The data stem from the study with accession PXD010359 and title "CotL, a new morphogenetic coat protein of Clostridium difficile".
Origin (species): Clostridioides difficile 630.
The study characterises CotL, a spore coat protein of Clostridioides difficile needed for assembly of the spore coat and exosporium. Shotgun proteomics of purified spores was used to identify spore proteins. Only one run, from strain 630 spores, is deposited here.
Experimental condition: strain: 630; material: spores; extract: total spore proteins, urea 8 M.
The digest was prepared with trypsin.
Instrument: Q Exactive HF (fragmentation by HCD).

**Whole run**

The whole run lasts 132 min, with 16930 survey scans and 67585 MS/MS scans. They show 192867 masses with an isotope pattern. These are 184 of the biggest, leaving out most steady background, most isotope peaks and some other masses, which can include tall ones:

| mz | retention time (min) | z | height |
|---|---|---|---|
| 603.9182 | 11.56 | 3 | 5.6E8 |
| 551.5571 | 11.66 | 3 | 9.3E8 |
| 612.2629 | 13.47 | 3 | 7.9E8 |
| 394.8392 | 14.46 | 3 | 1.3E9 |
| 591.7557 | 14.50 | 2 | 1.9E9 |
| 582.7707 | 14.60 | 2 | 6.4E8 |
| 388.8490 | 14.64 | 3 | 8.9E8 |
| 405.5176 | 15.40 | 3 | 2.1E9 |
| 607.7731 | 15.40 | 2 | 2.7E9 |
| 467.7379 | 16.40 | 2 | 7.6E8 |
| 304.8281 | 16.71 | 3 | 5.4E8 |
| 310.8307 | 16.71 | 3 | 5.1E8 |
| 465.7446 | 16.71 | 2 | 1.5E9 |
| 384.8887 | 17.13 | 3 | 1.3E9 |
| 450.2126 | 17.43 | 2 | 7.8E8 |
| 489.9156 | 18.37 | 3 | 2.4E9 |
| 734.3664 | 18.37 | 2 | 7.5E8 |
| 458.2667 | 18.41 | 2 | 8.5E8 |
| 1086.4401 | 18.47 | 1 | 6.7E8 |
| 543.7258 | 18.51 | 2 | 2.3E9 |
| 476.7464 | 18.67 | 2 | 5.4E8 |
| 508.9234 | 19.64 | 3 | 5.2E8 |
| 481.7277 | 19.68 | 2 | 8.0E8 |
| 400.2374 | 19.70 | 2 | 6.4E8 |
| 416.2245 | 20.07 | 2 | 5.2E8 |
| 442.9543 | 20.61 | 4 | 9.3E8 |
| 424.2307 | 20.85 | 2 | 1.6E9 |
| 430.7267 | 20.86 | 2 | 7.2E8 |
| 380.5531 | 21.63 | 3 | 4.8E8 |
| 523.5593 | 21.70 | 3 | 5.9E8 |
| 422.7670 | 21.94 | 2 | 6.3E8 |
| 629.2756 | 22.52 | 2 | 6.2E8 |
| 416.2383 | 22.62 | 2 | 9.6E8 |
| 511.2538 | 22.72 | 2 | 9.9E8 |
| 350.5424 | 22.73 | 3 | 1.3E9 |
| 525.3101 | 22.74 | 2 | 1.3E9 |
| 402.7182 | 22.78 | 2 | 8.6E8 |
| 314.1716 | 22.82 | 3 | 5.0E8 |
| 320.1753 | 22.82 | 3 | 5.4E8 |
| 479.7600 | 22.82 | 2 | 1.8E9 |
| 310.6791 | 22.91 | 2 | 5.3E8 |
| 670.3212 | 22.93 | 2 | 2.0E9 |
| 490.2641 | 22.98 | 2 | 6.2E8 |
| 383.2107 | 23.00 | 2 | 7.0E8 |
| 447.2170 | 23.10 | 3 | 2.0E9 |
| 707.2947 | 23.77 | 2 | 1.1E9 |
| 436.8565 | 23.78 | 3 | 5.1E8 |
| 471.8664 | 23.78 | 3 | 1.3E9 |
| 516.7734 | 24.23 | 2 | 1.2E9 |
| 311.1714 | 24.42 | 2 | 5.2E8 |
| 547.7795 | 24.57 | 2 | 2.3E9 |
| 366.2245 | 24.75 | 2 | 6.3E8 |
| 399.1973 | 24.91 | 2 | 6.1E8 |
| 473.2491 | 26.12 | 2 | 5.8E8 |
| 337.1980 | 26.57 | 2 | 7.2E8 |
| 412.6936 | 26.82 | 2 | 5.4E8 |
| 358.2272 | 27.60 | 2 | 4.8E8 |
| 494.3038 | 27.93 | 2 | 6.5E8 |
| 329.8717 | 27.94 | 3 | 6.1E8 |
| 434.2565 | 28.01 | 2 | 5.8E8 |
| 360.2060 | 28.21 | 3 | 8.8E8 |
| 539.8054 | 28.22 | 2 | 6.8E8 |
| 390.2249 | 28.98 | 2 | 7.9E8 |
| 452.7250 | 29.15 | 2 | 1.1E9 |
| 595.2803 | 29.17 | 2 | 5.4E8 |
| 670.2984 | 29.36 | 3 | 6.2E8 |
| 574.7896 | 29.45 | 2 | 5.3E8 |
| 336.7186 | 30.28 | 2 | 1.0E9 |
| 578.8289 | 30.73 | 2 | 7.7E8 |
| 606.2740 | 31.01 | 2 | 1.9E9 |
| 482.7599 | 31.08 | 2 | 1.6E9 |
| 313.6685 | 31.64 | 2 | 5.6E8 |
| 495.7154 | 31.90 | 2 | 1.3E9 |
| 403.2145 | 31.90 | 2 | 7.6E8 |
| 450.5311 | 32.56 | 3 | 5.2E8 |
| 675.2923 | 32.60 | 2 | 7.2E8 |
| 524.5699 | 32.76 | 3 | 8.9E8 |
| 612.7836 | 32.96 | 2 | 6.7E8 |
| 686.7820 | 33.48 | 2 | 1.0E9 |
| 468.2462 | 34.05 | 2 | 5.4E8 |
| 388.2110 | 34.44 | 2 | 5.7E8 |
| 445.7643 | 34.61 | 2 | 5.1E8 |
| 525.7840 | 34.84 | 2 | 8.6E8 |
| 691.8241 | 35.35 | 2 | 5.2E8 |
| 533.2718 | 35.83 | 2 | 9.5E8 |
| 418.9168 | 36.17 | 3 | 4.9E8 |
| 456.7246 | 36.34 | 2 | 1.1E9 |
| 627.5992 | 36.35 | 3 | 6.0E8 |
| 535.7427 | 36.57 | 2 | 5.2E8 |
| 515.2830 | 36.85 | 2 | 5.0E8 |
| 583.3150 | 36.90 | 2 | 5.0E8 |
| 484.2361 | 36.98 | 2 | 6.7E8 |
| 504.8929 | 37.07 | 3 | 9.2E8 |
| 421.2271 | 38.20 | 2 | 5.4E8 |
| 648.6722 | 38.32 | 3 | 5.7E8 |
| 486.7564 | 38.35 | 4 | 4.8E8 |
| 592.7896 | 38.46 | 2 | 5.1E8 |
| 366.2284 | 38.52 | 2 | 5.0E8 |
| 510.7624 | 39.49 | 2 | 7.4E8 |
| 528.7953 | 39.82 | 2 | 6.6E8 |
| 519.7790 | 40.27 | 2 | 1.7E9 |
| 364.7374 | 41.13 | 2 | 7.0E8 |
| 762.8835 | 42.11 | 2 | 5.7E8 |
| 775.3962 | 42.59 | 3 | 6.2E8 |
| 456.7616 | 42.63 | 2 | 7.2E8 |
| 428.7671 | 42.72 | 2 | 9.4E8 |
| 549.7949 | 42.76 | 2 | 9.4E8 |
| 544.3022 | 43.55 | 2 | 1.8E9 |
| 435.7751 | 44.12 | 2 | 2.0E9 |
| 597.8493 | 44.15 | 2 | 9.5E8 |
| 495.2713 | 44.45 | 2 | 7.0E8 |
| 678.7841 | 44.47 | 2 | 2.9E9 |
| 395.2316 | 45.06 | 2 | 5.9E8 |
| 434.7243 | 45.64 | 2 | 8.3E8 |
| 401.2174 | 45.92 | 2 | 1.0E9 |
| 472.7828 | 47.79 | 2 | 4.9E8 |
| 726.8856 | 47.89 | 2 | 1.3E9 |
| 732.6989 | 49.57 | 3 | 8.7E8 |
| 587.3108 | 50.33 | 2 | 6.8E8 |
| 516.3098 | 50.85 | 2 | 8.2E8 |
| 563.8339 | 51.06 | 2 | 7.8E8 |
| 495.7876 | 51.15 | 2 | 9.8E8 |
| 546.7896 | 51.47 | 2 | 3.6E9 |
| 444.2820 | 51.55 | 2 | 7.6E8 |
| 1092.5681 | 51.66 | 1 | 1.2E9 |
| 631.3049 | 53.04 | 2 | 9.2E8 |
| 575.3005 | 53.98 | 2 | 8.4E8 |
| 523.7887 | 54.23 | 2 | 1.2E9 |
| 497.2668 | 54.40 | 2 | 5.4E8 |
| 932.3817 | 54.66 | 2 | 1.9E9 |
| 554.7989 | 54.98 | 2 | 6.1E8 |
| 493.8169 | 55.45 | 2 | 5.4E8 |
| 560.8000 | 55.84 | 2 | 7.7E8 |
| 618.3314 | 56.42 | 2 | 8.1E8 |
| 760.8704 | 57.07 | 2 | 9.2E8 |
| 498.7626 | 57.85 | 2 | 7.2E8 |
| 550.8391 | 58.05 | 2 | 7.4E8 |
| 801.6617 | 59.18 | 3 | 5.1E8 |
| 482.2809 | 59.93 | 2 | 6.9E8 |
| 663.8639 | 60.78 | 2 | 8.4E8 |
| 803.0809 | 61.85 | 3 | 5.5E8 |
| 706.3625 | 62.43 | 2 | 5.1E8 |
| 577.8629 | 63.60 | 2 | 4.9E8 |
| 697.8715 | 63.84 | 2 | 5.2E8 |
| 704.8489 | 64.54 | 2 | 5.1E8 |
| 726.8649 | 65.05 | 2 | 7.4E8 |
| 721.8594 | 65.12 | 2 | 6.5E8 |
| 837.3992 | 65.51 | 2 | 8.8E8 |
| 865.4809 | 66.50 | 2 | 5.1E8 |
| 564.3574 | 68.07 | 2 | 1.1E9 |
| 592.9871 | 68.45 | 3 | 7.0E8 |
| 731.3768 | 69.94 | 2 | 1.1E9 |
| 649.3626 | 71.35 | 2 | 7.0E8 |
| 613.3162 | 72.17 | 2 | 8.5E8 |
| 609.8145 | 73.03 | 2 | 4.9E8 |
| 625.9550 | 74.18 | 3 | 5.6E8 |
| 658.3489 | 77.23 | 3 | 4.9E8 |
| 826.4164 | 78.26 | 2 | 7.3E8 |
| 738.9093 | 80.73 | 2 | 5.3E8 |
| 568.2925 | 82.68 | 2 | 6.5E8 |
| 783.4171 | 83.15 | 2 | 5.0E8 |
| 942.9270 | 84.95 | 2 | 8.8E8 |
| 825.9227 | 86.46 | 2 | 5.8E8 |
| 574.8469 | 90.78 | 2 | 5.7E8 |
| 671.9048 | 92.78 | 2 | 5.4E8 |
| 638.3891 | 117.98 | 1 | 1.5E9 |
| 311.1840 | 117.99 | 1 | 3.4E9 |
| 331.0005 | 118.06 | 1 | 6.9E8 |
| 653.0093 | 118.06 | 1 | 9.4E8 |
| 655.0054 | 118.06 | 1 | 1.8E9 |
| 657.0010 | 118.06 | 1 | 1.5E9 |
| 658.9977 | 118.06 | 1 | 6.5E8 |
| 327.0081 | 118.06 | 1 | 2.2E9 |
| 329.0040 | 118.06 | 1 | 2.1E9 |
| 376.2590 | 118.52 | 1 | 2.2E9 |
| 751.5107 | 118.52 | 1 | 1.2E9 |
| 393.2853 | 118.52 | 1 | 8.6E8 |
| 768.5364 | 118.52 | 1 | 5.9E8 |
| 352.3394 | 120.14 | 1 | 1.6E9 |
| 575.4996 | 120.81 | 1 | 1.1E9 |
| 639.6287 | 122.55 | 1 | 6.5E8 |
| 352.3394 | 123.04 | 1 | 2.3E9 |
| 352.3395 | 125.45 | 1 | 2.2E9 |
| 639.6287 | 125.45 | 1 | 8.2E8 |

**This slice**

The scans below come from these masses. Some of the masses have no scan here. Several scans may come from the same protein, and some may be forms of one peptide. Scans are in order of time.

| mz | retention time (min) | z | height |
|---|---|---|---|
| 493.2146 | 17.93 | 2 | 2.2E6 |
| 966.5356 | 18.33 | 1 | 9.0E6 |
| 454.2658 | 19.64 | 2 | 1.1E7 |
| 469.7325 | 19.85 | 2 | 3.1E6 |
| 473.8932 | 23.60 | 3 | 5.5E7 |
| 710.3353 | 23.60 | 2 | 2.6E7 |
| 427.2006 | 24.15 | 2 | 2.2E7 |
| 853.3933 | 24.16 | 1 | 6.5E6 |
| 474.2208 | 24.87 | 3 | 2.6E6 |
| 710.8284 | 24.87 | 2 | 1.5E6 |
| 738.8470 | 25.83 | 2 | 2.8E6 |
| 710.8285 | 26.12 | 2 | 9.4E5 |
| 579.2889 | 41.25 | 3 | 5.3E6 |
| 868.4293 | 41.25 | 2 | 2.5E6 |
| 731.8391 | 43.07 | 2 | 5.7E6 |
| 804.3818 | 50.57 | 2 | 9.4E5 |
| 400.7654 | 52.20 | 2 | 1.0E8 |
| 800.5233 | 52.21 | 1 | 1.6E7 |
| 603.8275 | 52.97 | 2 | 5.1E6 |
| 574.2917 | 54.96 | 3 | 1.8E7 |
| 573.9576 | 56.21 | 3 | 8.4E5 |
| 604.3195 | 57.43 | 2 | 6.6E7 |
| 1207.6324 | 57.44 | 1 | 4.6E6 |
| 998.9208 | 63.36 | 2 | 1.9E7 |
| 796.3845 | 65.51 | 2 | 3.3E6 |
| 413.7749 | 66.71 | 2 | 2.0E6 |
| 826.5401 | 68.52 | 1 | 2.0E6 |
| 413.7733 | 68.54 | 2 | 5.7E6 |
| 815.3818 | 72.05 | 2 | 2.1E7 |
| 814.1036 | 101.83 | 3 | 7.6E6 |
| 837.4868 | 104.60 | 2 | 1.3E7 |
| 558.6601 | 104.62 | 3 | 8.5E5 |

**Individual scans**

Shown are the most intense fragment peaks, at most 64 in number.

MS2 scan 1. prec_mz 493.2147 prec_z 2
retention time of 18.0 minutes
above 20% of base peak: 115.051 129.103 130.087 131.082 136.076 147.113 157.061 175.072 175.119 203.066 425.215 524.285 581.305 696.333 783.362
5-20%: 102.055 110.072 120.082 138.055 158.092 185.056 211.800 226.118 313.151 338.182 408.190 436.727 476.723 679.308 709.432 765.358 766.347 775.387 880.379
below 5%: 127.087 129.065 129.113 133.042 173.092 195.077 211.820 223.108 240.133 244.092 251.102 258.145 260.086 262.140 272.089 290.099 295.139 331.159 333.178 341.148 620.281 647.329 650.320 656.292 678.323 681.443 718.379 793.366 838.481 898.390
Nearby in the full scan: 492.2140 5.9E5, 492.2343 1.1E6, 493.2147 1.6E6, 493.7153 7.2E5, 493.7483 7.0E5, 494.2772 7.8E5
Best match: SDSDGVSYR, probability 99%
From: UDP-N-acetylmuramoyl-L-alanyl-D-glutamate--2,6-diaminopimelate ligase (murE, Q182Z8)
Annotation:
  175.12 y1+
  338.18 y2+
  425.22 y3+
  524.29 y4+
  581.31 y5+
  696.33 y6+
  783.36 y7+
  898.39 y8+
  203.07 b2+
  290.10 b3+
  158.09 y1-NH3+
  408.19 y3-NH3+
  678.32 y6-H2O+
  679.31 y6-NH3+
  765.36 y7-H2O+
  880.38 y8-H2O+
  185.06 b2-H2O+
  272.09 b3-H2O+
  175.07 a2+
  223.11 int(SY-CO)
  251.10 int(SY)
  260.09 int(SDG)
  129.11 immonium R
  136.08 immonium Y

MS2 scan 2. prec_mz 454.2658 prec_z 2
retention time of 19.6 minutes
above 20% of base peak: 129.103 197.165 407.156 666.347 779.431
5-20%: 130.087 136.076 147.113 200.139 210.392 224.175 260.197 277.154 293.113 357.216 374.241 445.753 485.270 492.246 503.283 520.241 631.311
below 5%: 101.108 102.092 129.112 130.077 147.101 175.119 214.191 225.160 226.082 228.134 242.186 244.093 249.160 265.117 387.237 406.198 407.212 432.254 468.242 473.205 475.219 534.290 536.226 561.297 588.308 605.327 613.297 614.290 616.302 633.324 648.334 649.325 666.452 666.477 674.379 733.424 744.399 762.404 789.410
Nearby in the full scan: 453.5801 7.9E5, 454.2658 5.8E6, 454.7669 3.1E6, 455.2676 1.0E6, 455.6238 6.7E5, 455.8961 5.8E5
Best match: KIYENIK, probability 99%
From: UDP-N-acetylmuramoyl-L-alanyl-D-glutamate--2,6-diaminopimelate ligase (murE, Q182Z8)
Annotation:
  147.11 y1+
  260.20 y2+
  374.24 y3+
  503.28 y4+
  666.35 y5+
  779.43 y6+
  242.19 b2+
  534.29 b4+
  648.33 b5+
  129.10 y1-H2O+
  130.09 y1-NH3+
  357.22 y3-NH3+
  485.27 y4-H2O+
  649.33 y5-NH3+
  762.40 y6-NH3+
  224.18 b2-H2O+
  225.16 b2-NH3+
  387.24 b3-H2O+
  631.31 b5-NH3+
  744.40 b6-NH3+
  101.11 a1+
  214.19 a2+
  445.75 prec-NH3++
  200.14 int(NI-CO)
  226.08 int(EN-H2O)
  228.13 int(NI)
  244.09 int(EN)
  249.16 int(IY-CO)
  265.12 int(YE-CO)
  277.15 int(IY)
  293.11 int(YE)
  406.20 int(IYE)
  407.16 int(YEN)
  520.24 int(IYEN)
  136.08 immonium Y

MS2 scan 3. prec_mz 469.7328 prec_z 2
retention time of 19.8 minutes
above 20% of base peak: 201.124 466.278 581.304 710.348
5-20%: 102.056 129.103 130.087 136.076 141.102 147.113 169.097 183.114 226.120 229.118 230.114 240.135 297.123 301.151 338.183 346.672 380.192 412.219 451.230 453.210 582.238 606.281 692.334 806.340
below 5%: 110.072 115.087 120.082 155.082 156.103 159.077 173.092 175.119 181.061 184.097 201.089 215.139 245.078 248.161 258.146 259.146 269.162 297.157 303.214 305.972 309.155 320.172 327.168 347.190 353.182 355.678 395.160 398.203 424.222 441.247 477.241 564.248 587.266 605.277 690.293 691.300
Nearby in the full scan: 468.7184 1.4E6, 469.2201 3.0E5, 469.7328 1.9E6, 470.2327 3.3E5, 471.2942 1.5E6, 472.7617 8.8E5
Best match: DLEDYRK, probability 98%
From: UDP-N-acetylmuramoyl-L-alanyl-D-glutamate--2,6-diaminopimelate ligase (murE, Q182Z8)
Annotation:
  147.11 y1+
  303.21 y2+
  466.28 y3+
  581.30 y4+
  710.35 y5+
  355.68 y5++
  412.22 y6++
  229.12 b2+
  129.10 y1-H2O+
  130.09 y1-NH3+
  692.33 y5-H2O+
  346.67 y5-H2O++
  201.12 a2+
  245.08 int(ED)
  320.17 int(YR)
  102.06 immonium E
  136.08 immonium Y

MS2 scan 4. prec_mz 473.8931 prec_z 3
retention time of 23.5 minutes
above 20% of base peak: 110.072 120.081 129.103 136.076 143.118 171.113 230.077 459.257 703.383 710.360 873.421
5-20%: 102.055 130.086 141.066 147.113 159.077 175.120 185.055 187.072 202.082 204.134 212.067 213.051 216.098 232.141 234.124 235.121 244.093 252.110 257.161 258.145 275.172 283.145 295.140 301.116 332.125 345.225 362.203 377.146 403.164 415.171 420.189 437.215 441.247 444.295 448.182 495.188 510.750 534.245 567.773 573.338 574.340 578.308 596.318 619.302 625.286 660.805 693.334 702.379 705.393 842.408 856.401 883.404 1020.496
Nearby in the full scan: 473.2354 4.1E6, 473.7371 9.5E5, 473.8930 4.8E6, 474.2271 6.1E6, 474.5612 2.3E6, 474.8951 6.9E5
Best match: VADNFYNHPSQK, probability 99%
From: UDP-N-acetylmuramoyl-L-alanyl-D-glutamate--2,6-diaminopimelate ligase (murE, Q182Z8)
Annotation:
  147.11 y1+
  275.17 y2+
  362.20 y3+
  459.26 y4+
  596.32 y5+
  710.36 y6+
  873.42 y7+
  437.22 y7++
  1020.50 y8+
  510.75 y8++
  567.77 y9++
  625.29 y10++
  660.81 y11++
  171.11 b2+
  129.10 y1-H2O+
  130.09 y1-NH3+
  257.16 y2-H2O+
  441.25 y4-H2O+
  578.31 y5-H2O+
  693.33 y6-NH3+
  856.40 y7-NH3+
  143.12 a2+
  258.15 a3+
  159.08 int(AD-CO)
  187.07 int(AD)
  202.08 int(DN-CO)
  216.10 int(SQ)
  230.08 int(DN)
  235.12 int(HP)
  252.11 int(NH)
  301.12 int(ADN)
  377.15 int(DNF)
  415.17 int(YNH)
  448.18 int(ADNF)
  110.07 immonium H
  120.08 immonium F
  136.08 immonium Y
Likely interfering peptide: NEEEVIGR, 2+, precursor 473.23. Ions: y1+ 175.12, y2+ 232.14, b2+ 244.09, y3+ 345.23, y4+ 444.30, y5+ 573.34, y6+ 702.38

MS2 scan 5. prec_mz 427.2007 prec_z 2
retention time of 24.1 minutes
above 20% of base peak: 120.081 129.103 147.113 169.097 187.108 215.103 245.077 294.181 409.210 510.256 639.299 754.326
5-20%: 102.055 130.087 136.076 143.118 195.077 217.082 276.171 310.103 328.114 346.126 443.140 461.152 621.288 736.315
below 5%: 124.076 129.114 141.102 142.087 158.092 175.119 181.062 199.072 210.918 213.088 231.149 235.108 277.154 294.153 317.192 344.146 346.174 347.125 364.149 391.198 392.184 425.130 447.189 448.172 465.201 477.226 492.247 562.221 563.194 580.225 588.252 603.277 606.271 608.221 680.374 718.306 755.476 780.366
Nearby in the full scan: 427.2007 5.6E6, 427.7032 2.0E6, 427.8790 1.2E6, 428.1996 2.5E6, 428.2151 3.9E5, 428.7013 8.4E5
Best match: VDETDFK, probability 99%
From: UDP-N-acetylmuramoyl-L-alanyl-D-glutamate--2,6-diaminopimelate ligase (murE, Q182Z8)
Annotation:
  147.11 y1+
  294.18 y2+
  409.21 y3+
  510.26 y4+
  639.30 y5+
  754.33 y6+
  215.10 b2+
  344.15 b3+
  129.10 y1-H2O+
  130.09 y1-NH3+
  276.17 y2-H2O+
  277.15 y2-NH3+
  391.20 y3-H2O+
  392.18 y3-NH3+
  492.25 y4-H2O+
  621.29 y5-H2O+
  736.32 y6-H2O+
  187.11 a2+
  199.07 int(TD-H2O)
  217.08 int(TD)
  245.08 int(DE)
  328.11 int(DET-H2O)
  346.13 int(DET)
  364.15 int(TDF)
  461.15 int(DETD)
  102.06 immonium E
  120.08 immonium F

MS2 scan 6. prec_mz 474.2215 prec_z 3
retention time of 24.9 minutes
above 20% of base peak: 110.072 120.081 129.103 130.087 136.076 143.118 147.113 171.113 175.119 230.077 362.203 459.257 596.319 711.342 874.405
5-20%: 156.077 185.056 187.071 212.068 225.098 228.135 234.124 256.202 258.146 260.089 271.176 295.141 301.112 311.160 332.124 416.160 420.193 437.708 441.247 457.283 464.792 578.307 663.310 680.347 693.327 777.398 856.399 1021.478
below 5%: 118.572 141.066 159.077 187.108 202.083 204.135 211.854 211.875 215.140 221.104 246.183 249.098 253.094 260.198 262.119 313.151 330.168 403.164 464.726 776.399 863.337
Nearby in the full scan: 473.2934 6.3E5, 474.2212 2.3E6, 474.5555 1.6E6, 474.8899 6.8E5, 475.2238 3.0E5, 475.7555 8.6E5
Compared with scan 4, the neutral mass is about 0.99 Da heavier. Shared peaks include that scan's b2+, y1+, y3+, y4+ and y5+. Moved by the same mass, divided by the ion's charge: that scan's y6+ to 711.34, y7+ to 874.41, y7++ to 437.71, y8+ to 1021.48.
Best match: VADNFYN(+0.98)HPSQK, probability 99%
From: UDP-N-acetylmuramoyl-L-alanyl-D-glutamate--2,6-diaminopimelate ligase (murE, Q182Z8)
Annotation:
  147.11 y1+
  362.20 y3+
  459.26 y4+
  596.32 y5+
  711.34 y6+
  874.41 y7+
  437.71 y7++
  1021.48 y8+
  171.11 b2+
  129.10 y1-H2O+
  130.09 y1-NH3+
  441.25 y4-H2O+
  578.31 y5-H2O+
  693.33 y6-H2O+
  856.40 y7-H2O+
  143.12 a2+
  258.15 a3+
  159.08 int(AD-CO)
  187.07 int(AD)
  202.08 int(DN-CO)
  225.10 int(N(+0.98)H-CO)
  230.08 int(DN)
  234.12 int(NF-CO)
  253.09 int(N(+0.98)H)
  262.12 int(NF)
  295.14 int(PSQ-H2O)
  301.11 int(ADN)
  313.15 int(PSQ)
  110.07 immonium H
  120.08 immonium F
  136.08 immonium Y

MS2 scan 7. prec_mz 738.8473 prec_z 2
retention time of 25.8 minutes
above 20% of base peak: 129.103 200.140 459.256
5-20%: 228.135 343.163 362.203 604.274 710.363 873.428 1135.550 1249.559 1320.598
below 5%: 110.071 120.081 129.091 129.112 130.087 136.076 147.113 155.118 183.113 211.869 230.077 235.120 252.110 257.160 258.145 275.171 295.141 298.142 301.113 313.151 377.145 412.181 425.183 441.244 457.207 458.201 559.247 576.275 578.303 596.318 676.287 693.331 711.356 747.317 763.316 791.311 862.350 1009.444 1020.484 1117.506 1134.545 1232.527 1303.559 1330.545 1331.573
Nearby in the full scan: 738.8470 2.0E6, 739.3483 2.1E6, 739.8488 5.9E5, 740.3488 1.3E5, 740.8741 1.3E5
Compared with scan 4, the neutral mass is about 57.02 Da heavier. Recurring here: that scan's y1+, y2+, y3+, y4+, y5+, y6+, y7+ and y8+. Shifted by that mass: that scan's b2+ to 228.14.
Best match: (+57.02)-VADNFYNHPSQK, probability 90%
From: UDP-N-acetylmuramoyl-L-alanyl-D-glutamate--2,6-diaminopimelate ligase (murE, Q182Z8)
Annotation:
  147.11 y1+
  275.17 y2+
  362.20 y3+
  459.26 y4+
  596.32 y5+
  710.36 y6+
  873.43 y7+
  1020.48 y8+
  1134.55 y9+
  1249.56 y10+
  1320.60 y11+
  228.14 b2+
  343.16 b3+
  457.21 b4+
  604.27 b5+
  130.09 y1-NH3+
  257.16 y2-H2O+
  258.15 y2-NH3+
  441.24 y4-H2O+
  578.30 y5-H2O+
  693.33 y6-NH3+
  1117.51 y9-NH3+
  559.25 y9-NH3++
  1232.53 y10-NH3+
  1303.56 y11-NH3+
  129.10 a1+
  200.14 a2+
  576.28 a5+
  230.08 int(DN)
  235.12 int(HP)
  252.11 int(NH)
  295.14 int(PSQ-H2O)
  301.11 int(ADN)
  313.15 int(PSQ)
  377.15 int(DNF)
  425.18 int(NFY)
  110.07 immonium H
  120.08 immonium F
  136.08 immonium Y
  1135.55 y9+ iso1

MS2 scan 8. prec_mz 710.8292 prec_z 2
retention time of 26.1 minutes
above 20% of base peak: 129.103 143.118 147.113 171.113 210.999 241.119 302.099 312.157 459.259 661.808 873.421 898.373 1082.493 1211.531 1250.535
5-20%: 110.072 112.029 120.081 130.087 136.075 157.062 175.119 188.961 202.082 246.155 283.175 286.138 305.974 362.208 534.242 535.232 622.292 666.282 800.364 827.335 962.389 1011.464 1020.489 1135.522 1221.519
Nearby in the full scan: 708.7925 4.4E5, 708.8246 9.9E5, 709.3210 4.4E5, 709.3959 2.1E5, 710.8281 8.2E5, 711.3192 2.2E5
The same neutral mass as scan 6, in a different charge state. A modification may sit on another residue here, which would move the fragments between the two sites. Recurring here: that scan's b2+, y1+, y3+ and y4+.
Best match: VADN(+0.98)FYNHPSQK, probability 99%
From: UDP-N-acetylmuramoyl-L-alanyl-D-glutamate--2,6-diaminopimelate ligase (murE, Q182Z8)
Annotation:
  147.11 y1+
  362.21 y3+
  459.26 y4+
  873.42 y7+
  1020.49 y8+
  1135.52 y9+
  1250.54 y10+
  171.11 b2+
  286.14 b3+
  962.39 b8+
  129.10 y1-H2O+
  130.09 y1-NH3+
  143.12 a2+
  302.10 int(ADN(+0.98))
  110.07 immonium H
  120.08 immonium F
  136.08 immonium Y

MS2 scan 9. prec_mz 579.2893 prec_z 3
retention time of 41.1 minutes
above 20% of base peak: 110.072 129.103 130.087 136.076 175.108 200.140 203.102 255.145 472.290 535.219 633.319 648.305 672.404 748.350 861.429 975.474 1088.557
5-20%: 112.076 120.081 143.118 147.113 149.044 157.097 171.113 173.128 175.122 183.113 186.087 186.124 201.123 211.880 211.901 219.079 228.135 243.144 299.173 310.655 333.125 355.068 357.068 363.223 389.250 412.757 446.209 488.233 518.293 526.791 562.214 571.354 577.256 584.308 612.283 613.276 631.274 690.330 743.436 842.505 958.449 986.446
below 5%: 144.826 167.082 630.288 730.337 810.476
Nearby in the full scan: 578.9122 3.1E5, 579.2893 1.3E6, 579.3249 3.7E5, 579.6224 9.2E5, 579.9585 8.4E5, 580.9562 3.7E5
Best match: TTM(+15.99)ANIINIDDEGGKK, probability 99%
From: UDP-N-acetylmuramoyl-L-alanyl-D-glutamate--2,6-diaminopimelate ligase (murE, Q182Z8)
Annotation:
  147.11 y1+
  389.25 y4+
  518.29 y5+
  633.32 y6+
  748.35 y7+
  861.43 y8+
  975.47 y9+
  1088.56 y10+
  203.10 b2+
  535.22 b5+
  648.31 b6+
  129.10 y1-H2O+
  130.09 y1-NH3+
  730.34 y7-H2O+
  958.45 y9-NH3+
  630.29 b6-H2O+
  631.27 b6-NH3+
  175.11 a2+
  186.09 int(AN)
  186.12 int(GK)
  200.14 int(NI-CO)
  219.08 int(M(+15.99)A)
  228.14 int(NI)
  243.14 int(GGK)
  299.17 int(ANI)
  333.13 int(M(+15.99)AN)
  446.21 int(M(+15.99)ANI)

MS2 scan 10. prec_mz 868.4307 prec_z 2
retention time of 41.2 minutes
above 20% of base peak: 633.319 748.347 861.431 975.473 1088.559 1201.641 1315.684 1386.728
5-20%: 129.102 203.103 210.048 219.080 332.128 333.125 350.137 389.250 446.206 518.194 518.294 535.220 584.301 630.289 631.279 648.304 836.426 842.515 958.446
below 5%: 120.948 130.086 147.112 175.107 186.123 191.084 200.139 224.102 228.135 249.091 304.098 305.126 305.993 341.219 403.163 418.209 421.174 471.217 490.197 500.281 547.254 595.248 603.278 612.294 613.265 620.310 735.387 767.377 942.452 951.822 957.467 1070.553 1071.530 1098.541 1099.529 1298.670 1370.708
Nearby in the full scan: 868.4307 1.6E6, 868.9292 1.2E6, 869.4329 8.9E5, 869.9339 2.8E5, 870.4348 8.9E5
Same neutral mass as scan 9, at another charge and at about the same time. The peaks in common include that scan's y1+, y4+, y5+, y6+, y7+, y8+, y9+ and y10+.
Best match: TTM(+15.99)ANIINIDDEGGKK, probability 99%
From: UDP-N-acetylmuramoyl-L-alanyl-D-glutamate--2,6-diaminopimelate ligase (murE, Q182Z8)
Annotation:
  147.11 y1+
  389.25 y4+
  518.29 y5+
  633.32 y6+
  748.35 y7+
  861.43 y8+
  975.47 y9+
  1088.56 y10+
  1201.64 y11+
  1315.68 y12+
  1386.73 y13+
  767.38 y14++
  203.10 b2+
  350.14 b3+
  421.17 b4+
  535.22 b5+
  648.30 b6+
  129.10 y1-H2O+
  130.09 y1-NH3+
  500.28 y5-H2O+
  957.47 y9-H2O+
  958.45 y9-NH3+
  1070.55 y10-H2O+
  1071.53 y10-NH3+
  735.39 y14-CH4SO++
  332.13 b3-H2O+
  403.16 b4-H2O+
  471.22 b5-CH4SO+
  518.19 b5-NH3+
  584.30 b6-CH4SO+
  630.29 b6-H2O+
  631.28 b6-NH3+
  175.11 a2+
  620.31 a6+
  836.43 prec-CH4SO++
  186.12 int(GK)
  191.08 int(M(+15.99)A-CO)
  200.14 int(NI-CO)
  219.08 int(M(+15.99)A)
  228.14 int(NI)
  249.09 int(TM(+15.99))
  333.13 int(M(+15.99)AN)
  341.22 int(NII)
  446.21 int(M(+15.99)ANI)

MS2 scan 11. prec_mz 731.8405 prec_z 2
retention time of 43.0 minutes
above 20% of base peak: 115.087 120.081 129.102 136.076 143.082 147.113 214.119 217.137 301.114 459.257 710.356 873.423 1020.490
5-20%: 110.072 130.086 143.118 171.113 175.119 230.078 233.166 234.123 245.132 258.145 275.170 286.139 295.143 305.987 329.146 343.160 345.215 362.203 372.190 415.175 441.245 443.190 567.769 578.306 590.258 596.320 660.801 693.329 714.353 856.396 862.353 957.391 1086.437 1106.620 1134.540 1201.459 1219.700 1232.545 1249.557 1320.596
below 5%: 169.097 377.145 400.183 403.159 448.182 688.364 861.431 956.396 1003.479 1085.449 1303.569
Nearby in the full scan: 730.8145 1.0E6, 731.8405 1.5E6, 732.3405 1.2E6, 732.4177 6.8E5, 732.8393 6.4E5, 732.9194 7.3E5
Against scan 7, the neutral mass is about 14.01 Da lighter. Recurring here: scan 7's y4+, y5+, y6+, y7+, y8+, y9+, y10+ and y11+. Shifted by that mass: that scan's b2+ to 214.12, b3+ to 329.15, b4+ to 443.19, b5+ to 590.26.
Best match: (+43.01)-VADNFYNHPSQK, probability 90%
From: UDP-N-acetylmuramoyl-L-alanyl-D-glutamate--2,6-diaminopimelate ligase (murE, Q182Z8)
Annotation:
  147.11 y1+
  275.17 y2+
  362.20 y3+
  459.26 y4+
  596.32 y5+
  710.36 y6+
  873.42 y7+
  1020.49 y8+
  1134.54 y9+
  567.77 y9++
  1249.56 y10+
  1320.60 y11+
  660.80 y11++
  143.08 b1+
  214.12 b2+
  329.15 b3+
  443.19 b4+
  590.26 b5+
  129.10 y1-H2O+
  130.09 y1-NH3+
  258.15 y2-NH3+
  441.25 y4-H2O+
  578.31 y5-H2O+
  693.33 y6-NH3+
  856.40 y7-NH3+
  1232.55 y10-NH3+
  1303.57 y11-NH3+
  115.09 a1+
  230.08 int(DN)
  301.11 int(ADN)
  377.15 int(DNF)
  415.18 int(YNH)
  448.18 int(ADNF)
  110.07 immonium H
  120.08 immonium F
  136.08 immonium Y

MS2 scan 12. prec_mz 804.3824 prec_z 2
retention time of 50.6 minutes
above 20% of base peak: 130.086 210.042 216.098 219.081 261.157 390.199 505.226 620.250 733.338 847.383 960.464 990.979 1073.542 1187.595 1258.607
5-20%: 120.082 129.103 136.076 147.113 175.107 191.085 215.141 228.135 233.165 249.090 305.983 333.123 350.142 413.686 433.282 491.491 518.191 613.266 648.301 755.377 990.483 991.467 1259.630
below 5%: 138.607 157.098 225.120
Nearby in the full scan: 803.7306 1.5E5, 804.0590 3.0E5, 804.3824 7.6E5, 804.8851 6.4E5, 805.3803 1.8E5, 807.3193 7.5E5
Relative to scan 9, this peptide measures about 128.10 Da lighter. The peaks in common include that scan's b6+ and y1+. Moved by the same mass: that scan's y4+ to 261.16 (y3+ here), y5+ to 390.20 (y4+ here), y6+ to 505.23 (y5+ here), y7+ to 620.25 (y6+ here), y8+ to 733.34 (y7+ here).
Best match: TTM(+15.99)ANIINIDDEGGK, probability 99%
From: UDP-N-acetylmuramoyl-L-alanyl-D-glutamate--2,6-diaminopimelate ligase (murE, Q182Z8)
Annotation:
  147.11 y1+
  261.16 y3+
  390.20 y4+
  505.23 y5+
  620.25 y6+
  733.34 y7+
  847.38 y8+
  960.46 y9+
  1073.54 y10+
  1187.60 y11+
  350.14 b3+
  648.30 b6+
  129.10 y1-H2O+
  130.09 y1-NH3+
  518.19 b5-NH3+
  175.11 a2+
  191.09 int(M(+15.99)A-CO)
  219.08 int(M(+15.99)A)
  228.14 int(NI)
  249.09 int(TM(+15.99))
  333.12 int(M(+15.99)AN)

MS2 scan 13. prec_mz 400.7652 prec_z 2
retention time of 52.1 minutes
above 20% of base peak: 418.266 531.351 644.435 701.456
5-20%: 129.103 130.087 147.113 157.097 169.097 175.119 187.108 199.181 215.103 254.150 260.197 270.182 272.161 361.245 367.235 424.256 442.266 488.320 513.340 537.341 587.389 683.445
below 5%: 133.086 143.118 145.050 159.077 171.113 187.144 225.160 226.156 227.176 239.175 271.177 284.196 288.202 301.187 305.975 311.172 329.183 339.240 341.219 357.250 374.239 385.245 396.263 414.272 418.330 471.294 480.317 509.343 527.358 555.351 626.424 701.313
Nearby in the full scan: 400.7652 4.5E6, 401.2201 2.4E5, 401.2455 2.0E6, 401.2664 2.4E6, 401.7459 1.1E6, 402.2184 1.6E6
Best match: VGLIGTIK, probability 99%
From: UDP-N-acetylmuramoyl-L-alanyl-D-glutamate--2,6-diaminopimelate ligase (murE, Q182Z8)
Annotation:
  147.11 y1+
  260.20 y2+
  361.25 y3+
  418.27 y4+
  531.35 y5+
  644.44 y6+
  701.46 y7+
  157.10 b2+
  270.18 b3+
  130.09 y1-NH3+
  513.34 y5-H2O+
  626.42 y6-H2O+
  683.45 y7-H2O+
  129.10 a2+
  143.12 int(GL-CO)
  159.08 int(GT)
  171.11 int(GL)
  199.18 int(LI-CO)
  227.18 int(LI)
  254.15 int(IGT-H2O)
  272.16 int(IGT)
  284.20 int(GLI)
  341.22 int(GLIG)
  385.25 int(LIGT)

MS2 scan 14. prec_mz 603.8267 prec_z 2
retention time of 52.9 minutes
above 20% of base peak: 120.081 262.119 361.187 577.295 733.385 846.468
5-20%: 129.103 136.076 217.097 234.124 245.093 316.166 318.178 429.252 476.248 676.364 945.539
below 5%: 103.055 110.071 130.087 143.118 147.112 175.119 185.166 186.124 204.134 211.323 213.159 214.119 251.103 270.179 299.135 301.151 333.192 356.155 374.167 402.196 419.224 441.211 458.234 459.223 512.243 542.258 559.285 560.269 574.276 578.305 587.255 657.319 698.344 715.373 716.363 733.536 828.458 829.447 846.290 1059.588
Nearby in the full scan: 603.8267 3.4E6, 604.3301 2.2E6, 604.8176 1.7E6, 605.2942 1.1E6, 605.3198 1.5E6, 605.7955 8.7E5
Best match: FNVIGVTGTNGK, probability 99%
From: UDP-N-acetylmuramoyl-L-alanyl-D-glutamate--2,6-diaminopimelate ligase (murE, Q182Z8)
Annotation:
  147.11 y1+
  204.13 y2+
  318.18 y3+
  419.22 y4+
  476.25 y5+
  577.30 y6+
  676.36 y7+
  733.39 y8+
  846.47 y9+
  945.54 y10+
  1059.59 y11+
  262.12 b2+
  361.19 b3+
  129.10 y1-H2O+
  130.09 y1-NH3+
  186.12 y2-H2O+
  301.15 y3-NH3+
  402.20 y4-NH3+
  458.23 y5-H2O+
  459.22 y5-NH3+
  559.29 y6-H2O+
  560.27 y6-NH3+
  715.37 y8-H2O+
  716.36 y8-NH3+
  828.46 y9-H2O+
  829.45 y9-NH3+
  245.09 b2-NH3+
  234.12 a2+
  333.19 a3+
  185.17 int(VI-CO)
  213.16 int(VI)
  214.12 int(NV)
  374.17 int(TGTN)
  120.08 immonium F

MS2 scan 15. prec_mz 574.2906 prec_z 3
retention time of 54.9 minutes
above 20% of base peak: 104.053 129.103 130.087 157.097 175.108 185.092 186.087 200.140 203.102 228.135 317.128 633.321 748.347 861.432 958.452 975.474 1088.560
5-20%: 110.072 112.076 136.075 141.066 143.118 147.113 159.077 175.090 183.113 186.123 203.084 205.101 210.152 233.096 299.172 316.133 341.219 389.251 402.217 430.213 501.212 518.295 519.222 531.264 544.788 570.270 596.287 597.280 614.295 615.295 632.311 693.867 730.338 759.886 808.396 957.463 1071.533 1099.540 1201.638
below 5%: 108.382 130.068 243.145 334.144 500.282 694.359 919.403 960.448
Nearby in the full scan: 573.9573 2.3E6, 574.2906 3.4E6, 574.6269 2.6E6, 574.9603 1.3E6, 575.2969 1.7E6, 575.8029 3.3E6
Best match: TTMANIINIDDEGGKK isolated at M+1, probability 99%
From: UDP-N-acetylmuramoyl-L-alanyl-D-glutamate--2,6-diaminopimelate ligase (murE, Q182Z8)
Annotation:
  147.11 y1+
  389.25 y4+
  518.30 y5+
  633.32 y6+
  748.35 y7+
  861.43 y8+
  975.47 y9+
  1088.56 y10+
  544.79 y10++
  1201.64 y11+
  693.87 y13++
  203.10 b2+
  334.14 b3+
  519.22 b5+
  632.31 b6+
  129.10 y1-H2O+
  130.09 y1-NH3+
  500.28 y5-H2O+
  730.34 y7-H2O+
  957.46 y9-H2O+
  958.45 y9-NH3+
  1071.53 y10-NH3+
  185.09 b2-H2O+
  316.13 b3-H2O+
  501.21 b5-H2O+
  614.30 b6-H2O+
  175.11 a2+
  175.09 int(MA-CO)
  186.09 int(AN)
  186.12 int(GK)
  200.14 int(NI-CO)
  203.08 int(MA)
  205.10 int(TM-CO)
  228.14 int(NI)
  233.10 int(TM)
  243.15 int(GGK)
  299.17 int(ANI)
  317.13 int(MAN)
  341.22 int(NII)
  430.21 int(MANI)
  104.05 immonium M
  615.30 b6-H2O+ iso1

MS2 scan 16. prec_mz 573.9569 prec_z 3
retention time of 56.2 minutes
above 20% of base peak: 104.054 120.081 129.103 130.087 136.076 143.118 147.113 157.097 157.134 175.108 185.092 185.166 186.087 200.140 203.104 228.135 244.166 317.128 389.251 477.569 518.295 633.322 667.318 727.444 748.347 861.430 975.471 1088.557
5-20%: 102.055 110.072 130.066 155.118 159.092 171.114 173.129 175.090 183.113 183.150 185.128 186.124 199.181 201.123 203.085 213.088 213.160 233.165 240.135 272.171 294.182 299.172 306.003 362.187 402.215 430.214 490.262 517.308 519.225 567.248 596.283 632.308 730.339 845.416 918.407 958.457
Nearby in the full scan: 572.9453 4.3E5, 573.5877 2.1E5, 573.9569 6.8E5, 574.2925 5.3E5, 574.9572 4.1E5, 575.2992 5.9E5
Against scan 9, the neutral mass is about 16.00 Da lighter. Recurring here: that scan's y1+, y4+, y5+, y6+, y7+, y8+, y9+ and y10+. Shifted by that mass: that scan's b5+ to 519.23, b6+ to 632.31.
Best match: TTMANIINIDDEGGKK, probability 99%
From: UDP-N-acetylmuramoyl-L-alanyl-D-glutamate--2,6-diaminopimelate ligase (murE, Q182Z8)
Annotation:
  147.11 y1+
  389.25 y4+
  518.30 y5+
  633.32 y6+
  748.35 y7+
  861.43 y8+
  975.47 y9+
  1088.56 y10+
  203.10 b2+
  519.23 b5+
  632.31 b6+
  129.10 y1-H2O+
  130.09 y1-NH3+
  730.34 y7-H2O+
  958.46 y9-NH3+
  185.09 b2-H2O+
  175.11 a2+
  299.17 int(ANI)
  317.13 int(MAN)
  430.21 int(MANI)
  102.06 immonium E
  104.05 immonium M

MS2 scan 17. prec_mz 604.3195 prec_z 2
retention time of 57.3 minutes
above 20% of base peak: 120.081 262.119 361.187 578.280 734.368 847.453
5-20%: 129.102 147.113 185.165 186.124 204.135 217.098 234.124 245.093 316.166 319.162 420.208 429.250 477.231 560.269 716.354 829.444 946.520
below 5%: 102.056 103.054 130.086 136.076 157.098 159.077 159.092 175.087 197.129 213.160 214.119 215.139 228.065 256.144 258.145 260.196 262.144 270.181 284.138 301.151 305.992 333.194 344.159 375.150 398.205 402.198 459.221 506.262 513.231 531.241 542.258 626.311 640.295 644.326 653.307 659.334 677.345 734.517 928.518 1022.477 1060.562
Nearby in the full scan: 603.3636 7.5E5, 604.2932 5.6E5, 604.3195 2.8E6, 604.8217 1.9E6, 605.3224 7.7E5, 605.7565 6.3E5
Compared with scan 14, this peptide measures about 0.99 Da heavier. The peaks in common include scan 14's b2+, b3+, y1+ and y2+. Moved by the same mass: scan 14's y3+ to 319.16, y4+ to 420.21, y5+ to 477.23, y6+ to 578.28, y7+ to 677.35.
Best match: FNVIGVTGTN(+0.98)GK, probability 99%
From: UDP-N-acetylmuramoyl-L-alanyl-D-glutamate--2,6-diaminopimelate ligase (murE, Q182Z8)
Annotation:
  147.11 y1+
  204.14 y2+
  319.16 y3+
  420.21 y4+
  477.23 y5+
  578.28 y6+
  677.35 y7+
  734.37 y8+
  847.45 y9+
  946.52 y10+
  1060.56 y11+
  262.12 b2+
  361.19 b3+
  129.10 y1-H2O+
  130.09 y1-NH3+
  186.12 y2-H2O+
  301.15 y3-H2O+
  402.20 y4-H2O+
  459.22 y5-H2O+
  560.27 y6-H2O+
  659.33 y7-H2O+
  716.35 y8-H2O+
  829.44 y9-H2O+
  928.52 y10-H2O+
  245.09 b2-NH3+
  344.16 b3-NH3+
  234.12 a2+
  333.19 a3+
  157.10 int(GV)
  159.08 int(TG)
  185.17 int(VI-CO)
  213.16 int(VI)
  214.12 int(NV)
  258.15 int(GVT)
  270.18 int(VIG)
  375.15 int(TGTN(+0.98))
  120.08 immonium F

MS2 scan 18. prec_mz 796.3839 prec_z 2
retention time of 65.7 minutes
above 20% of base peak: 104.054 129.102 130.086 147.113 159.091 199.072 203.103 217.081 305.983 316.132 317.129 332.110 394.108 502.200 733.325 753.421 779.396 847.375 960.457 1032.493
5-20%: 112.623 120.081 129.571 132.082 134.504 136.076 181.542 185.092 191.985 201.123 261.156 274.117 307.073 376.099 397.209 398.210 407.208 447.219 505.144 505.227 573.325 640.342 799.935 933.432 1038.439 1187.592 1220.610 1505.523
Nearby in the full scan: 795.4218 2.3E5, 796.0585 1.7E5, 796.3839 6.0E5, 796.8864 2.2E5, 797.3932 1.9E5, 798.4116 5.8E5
Against scan 12, the neutral mass is about 16.00 Da lighter. Shared peaks include that scan's y1+, y3+, y5+, y7+, y8+, y9+ and y11+.
Best match: TTMANIINIDDEGGK, probability 99%
From: UDP-N-acetylmuramoyl-L-alanyl-D-glutamate--2,6-diaminopimelate ligase (murE, Q182Z8)
Annotation:
  147.11 y1+
  261.16 y3+
  505.23 y5+
  733.33 y7+
  847.38 y8+
  960.46 y9+
  1187.59 y11+
  203.10 b2+
  129.10 y1-H2O+
  130.09 y1-NH3+
  185.09 b2-H2O+
  316.13 b3-H2O+
  502.20 b5-NH3+
  317.13 int(MAN)
  104.05 immonium M

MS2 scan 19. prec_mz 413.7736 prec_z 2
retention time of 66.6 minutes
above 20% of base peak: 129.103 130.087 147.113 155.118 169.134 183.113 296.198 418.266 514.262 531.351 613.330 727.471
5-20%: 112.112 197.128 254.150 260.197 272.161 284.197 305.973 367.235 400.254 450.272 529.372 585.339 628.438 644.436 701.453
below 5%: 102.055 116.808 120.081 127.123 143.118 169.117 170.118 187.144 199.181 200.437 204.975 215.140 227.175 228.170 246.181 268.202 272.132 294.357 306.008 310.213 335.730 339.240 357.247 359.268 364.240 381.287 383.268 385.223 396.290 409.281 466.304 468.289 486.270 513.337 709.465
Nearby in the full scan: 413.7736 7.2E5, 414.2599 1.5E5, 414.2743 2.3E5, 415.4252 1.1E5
Against scan 13, the neutral mass is about 26.02 Da heavier. Recurring here: that scan's y1+, y2+, y4+, y5+, y6+ and y7+. Shifted by that mass: that scan's b2+ to 183.11, b3+ to 296.20.
Best match: (+26.02)-VGLIGTIK, probability 55%
From: UDP-N-acetylmuramoyl-L-alanyl-D-glutamate--2,6-diaminopimelate ligase (murE, Q182Z8), if the peptide is right
Annotation:
  147.11 y1+
  260.20 y2+
  418.27 y4+
  531.35 y5+
  644.44 y6+
  701.45 y7+
  183.11 b2+
  296.20 b3+
  409.28 b4+
  466.30 b5+
  129.10 y1-H2O+
  130.09 y1-NH3+
  400.25 y4-H2O+
  513.34 y5-H2O+
  155.12 a2+
  268.20 a3+
  381.29 a4+
  187.14 int(TI-CO)
  197.13 int(TI-H2O)
  199.18 int(LI-CO)
  215.14 int(TI)
  227.18 int(LI)
  254.15 int(IGT-H2O)
  272.16 int(IGT)
  284.20 int(GLI)

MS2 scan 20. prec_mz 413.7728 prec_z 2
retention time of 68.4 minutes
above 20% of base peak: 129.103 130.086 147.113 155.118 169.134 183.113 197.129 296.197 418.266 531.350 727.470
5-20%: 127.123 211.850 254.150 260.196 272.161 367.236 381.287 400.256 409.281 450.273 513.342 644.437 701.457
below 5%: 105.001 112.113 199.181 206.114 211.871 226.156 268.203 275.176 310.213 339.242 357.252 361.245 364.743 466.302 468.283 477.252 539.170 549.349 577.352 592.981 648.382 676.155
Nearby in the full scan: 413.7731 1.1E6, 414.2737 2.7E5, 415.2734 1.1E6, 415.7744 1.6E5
Relative to scan 13, the neutral mass is about 26.02 Da heavier. Recurring here: that scan's y1+, y2+, y3+, y4+, y5+, y6+ and y7+. Moved by the same mass: that scan's b2+ to 183.11, b3+ to 296.20.
Best match: (+26.02)-VGLIGTIK, probability 85%
From: UDP-N-acetylmuramoyl-L-alanyl-D-glutamate--2,6-diaminopimelate ligase (murE, Q182Z8)
Annotation:
  147.11 y1+
  260.20 y2+
  361.25 y3+
  418.27 y4+
  531.35 y5+
  644.44 y6+
  701.46 y7+
  183.11 b2+
  296.20 b3+
  409.28 b4+
  466.30 b5+
  129.10 y1-H2O+
  130.09 y1-NH3+
  400.26 y4-H2O+
  513.34 y5-H2O+
  155.12 a2+
  268.20 a3+
  381.29 a4+
  254.15 int(IGT-H2O)
  272.16 int(IGT)

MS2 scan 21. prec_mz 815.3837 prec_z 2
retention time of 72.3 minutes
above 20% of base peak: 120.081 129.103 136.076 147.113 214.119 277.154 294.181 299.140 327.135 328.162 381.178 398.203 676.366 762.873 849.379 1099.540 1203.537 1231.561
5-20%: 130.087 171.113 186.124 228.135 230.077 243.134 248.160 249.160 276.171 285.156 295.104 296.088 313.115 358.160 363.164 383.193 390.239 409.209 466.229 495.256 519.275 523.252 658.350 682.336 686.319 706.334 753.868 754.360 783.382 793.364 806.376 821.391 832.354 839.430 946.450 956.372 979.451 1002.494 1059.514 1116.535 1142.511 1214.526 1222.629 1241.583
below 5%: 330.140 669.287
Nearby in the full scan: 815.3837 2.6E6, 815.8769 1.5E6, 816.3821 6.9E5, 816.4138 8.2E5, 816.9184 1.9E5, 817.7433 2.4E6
Best match: (+43.01)-GINVPC(+57.02)YTYGVDTK, probability 80%
From: UDP-N-acetylmuramoyl-L-alanyl-D-glutamate--2,6-diaminopimelate ligase (murE, Q182Z8), if the peptide is right
Annotation:
  147.11 y1+
  248.16 y2+
  519.28 y5+
  682.34 y6+
  783.38 y7+
  946.45 y8+
  1203.54 y10+
  214.12 b2+
  328.16 b3+
  129.10 y1-H2O+
  130.09 y1-NH3+
  383.19 y7-H2O++
  186.12 a2+
  806.38 prec-H2O++
  136.08 immonium Y

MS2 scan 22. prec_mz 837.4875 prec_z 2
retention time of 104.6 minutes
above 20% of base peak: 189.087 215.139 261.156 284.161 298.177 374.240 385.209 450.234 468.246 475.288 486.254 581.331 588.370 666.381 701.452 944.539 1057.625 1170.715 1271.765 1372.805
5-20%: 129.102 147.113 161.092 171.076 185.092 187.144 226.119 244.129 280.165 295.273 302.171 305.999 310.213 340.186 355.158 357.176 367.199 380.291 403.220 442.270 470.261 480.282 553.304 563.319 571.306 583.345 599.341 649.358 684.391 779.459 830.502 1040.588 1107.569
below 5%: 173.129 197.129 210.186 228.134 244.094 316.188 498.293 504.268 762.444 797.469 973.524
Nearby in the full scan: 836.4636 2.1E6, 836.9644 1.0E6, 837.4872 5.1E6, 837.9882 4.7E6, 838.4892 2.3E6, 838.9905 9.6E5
Best match: TSITTILNEILTLNK, probability 99%
From: UDP-N-acetylmuramoyl-L-alanyl-D-glutamate--2,6-diaminopimelate ligase (murE, Q182Z8)
Annotation:
  147.11 y1+
  261.16 y2+
  374.24 y3+
  475.29 y4+
  588.37 y5+
  701.45 y6+
  830.50 y7+
  944.54 y8+
  1057.63 y9+
  1170.72 y10+
  1271.77 y11+
  1372.81 y12+
  189.09 b2+
  302.17 b3+
  403.22 b4+
  504.27 b5+
  973.52 b9+
  129.10 y1-H2O+
  244.13 y2-NH3+
  1040.59 y9-NH3+
  171.08 b2-H2O+
  284.16 b3-H2O+
  385.21 b4-H2O+
  486.25 b5-H2O+
  599.34 b6-H2O+
  161.09 a2+
  187.14 int(IT-CO)
  197.13 int(IT-H2O)
  215.14 int(IT)
  228.13 int(LN)
  244.09 int(NE)
  298.18 int(ITT-H2O)
  316.19 int(ITT)
  357.18 int(LNE)
  470.26 int(ILNE)

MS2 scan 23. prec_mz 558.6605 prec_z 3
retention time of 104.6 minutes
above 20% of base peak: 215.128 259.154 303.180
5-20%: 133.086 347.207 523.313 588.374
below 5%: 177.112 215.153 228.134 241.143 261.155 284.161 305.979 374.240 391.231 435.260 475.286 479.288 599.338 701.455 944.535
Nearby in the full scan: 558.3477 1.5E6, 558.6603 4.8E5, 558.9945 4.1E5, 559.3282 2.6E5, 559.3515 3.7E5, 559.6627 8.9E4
Same neutral mass as scan 22, at another charge and at about the same time. The peaks in common include that scan's y2+, y3+, y4+, y5+, y6+ and y8+.
Best match: TSITTILNEILTLNK, probability 90%
From: UDP-N-acetylmuramoyl-L-alanyl-D-glutamate--2,6-diaminopimelate ligase (murE, Q182Z8)
Annotation:
  261.16 y2+
  374.24 y3+
  475.29 y4+
  588.37 y5+
  701.46 y6+
  944.54 y8+
  284.16 b3-H2O+
  599.34 b6-H2O+

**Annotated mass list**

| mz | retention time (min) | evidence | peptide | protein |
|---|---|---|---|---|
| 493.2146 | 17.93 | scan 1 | SDSDGVSYR | murE |
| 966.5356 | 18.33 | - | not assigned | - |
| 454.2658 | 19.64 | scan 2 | KIYENIK | murE |
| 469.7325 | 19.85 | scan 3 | DLEDYRK | murE |
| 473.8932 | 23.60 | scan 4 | VADNFYNHPSQK | murE |
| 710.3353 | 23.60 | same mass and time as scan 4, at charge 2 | VADNFYNHPSQK | murE |
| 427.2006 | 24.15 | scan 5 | VDETDFK | murE |
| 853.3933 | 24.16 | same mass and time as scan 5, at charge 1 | VDETDFK | murE |
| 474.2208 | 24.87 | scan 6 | VADNFYN(+0.98)HPSQK | murE |
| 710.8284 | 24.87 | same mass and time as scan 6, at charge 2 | VADNFYN(+0.98)HPSQK | murE |
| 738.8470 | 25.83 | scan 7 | (+57.02)-VADNFYNHPSQK | murE |
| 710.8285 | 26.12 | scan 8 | VADN(+0.98)FYNHPSQK | murE |
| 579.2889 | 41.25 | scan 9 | TTM(+15.99)ANIINIDDEGGKK | murE |
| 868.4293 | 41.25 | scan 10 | TTM(+15.99)ANIINIDDEGGKK | murE |
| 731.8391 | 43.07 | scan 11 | (+43.01)-VADNFYNHPSQK | murE |
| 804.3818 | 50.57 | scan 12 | TTM(+15.99)ANIINIDDEGGK | murE |
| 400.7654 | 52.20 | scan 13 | VGLIGTIK | murE |
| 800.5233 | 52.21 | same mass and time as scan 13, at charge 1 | VGLIGTIK | murE |
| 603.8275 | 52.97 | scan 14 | FNVIGVTGTNGK | murE |
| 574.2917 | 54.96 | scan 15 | TTMANIINIDDEGGKK isolated at M+1 | murE |
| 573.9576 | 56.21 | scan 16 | TTMANIINIDDEGGKK | murE |
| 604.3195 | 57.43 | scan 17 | FNVIGVTGTN(+0.98)GK | murE |
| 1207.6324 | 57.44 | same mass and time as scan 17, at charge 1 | FNVIGVTGTN(+0.98)GK | murE |
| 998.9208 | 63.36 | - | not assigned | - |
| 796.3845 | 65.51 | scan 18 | TTMANIINIDDEGGK | murE |
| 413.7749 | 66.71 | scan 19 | (+26.02)-VGLIGTIK (uncertain) | murE, if the peptide is right |
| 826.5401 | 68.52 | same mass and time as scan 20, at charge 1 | (+26.02)-VGLIGTIK | murE |
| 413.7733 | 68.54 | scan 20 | (+26.02)-VGLIGTIK | murE |
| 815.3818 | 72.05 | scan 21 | (+43.01)-GINVPC(+57.02)YTYGVDTK (uncertain) | murE, if the peptide is right |
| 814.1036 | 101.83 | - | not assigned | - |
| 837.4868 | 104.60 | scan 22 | TSITTILNEILTLNK | murE |
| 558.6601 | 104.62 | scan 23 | TSITTILNEILTLNK | murE |

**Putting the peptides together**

- Scans 1, 2, 3, 4, 5, 6, 7, 8, 9, 10, 11, 12, 13, 14, 15, 16, 17, 18, 20, 22 and 23: 10 peptides of UDP-N-acetylmuramoyl-L-alanyl-D-glutamate--2,6-diaminopimelate ligase (murE, Q182Z8). These scans cover residues 90-128, 131-138, 187-193, 210-216, 225-246 and 270-278 of its 484 residues. Scans 19 and 21 may belong here too.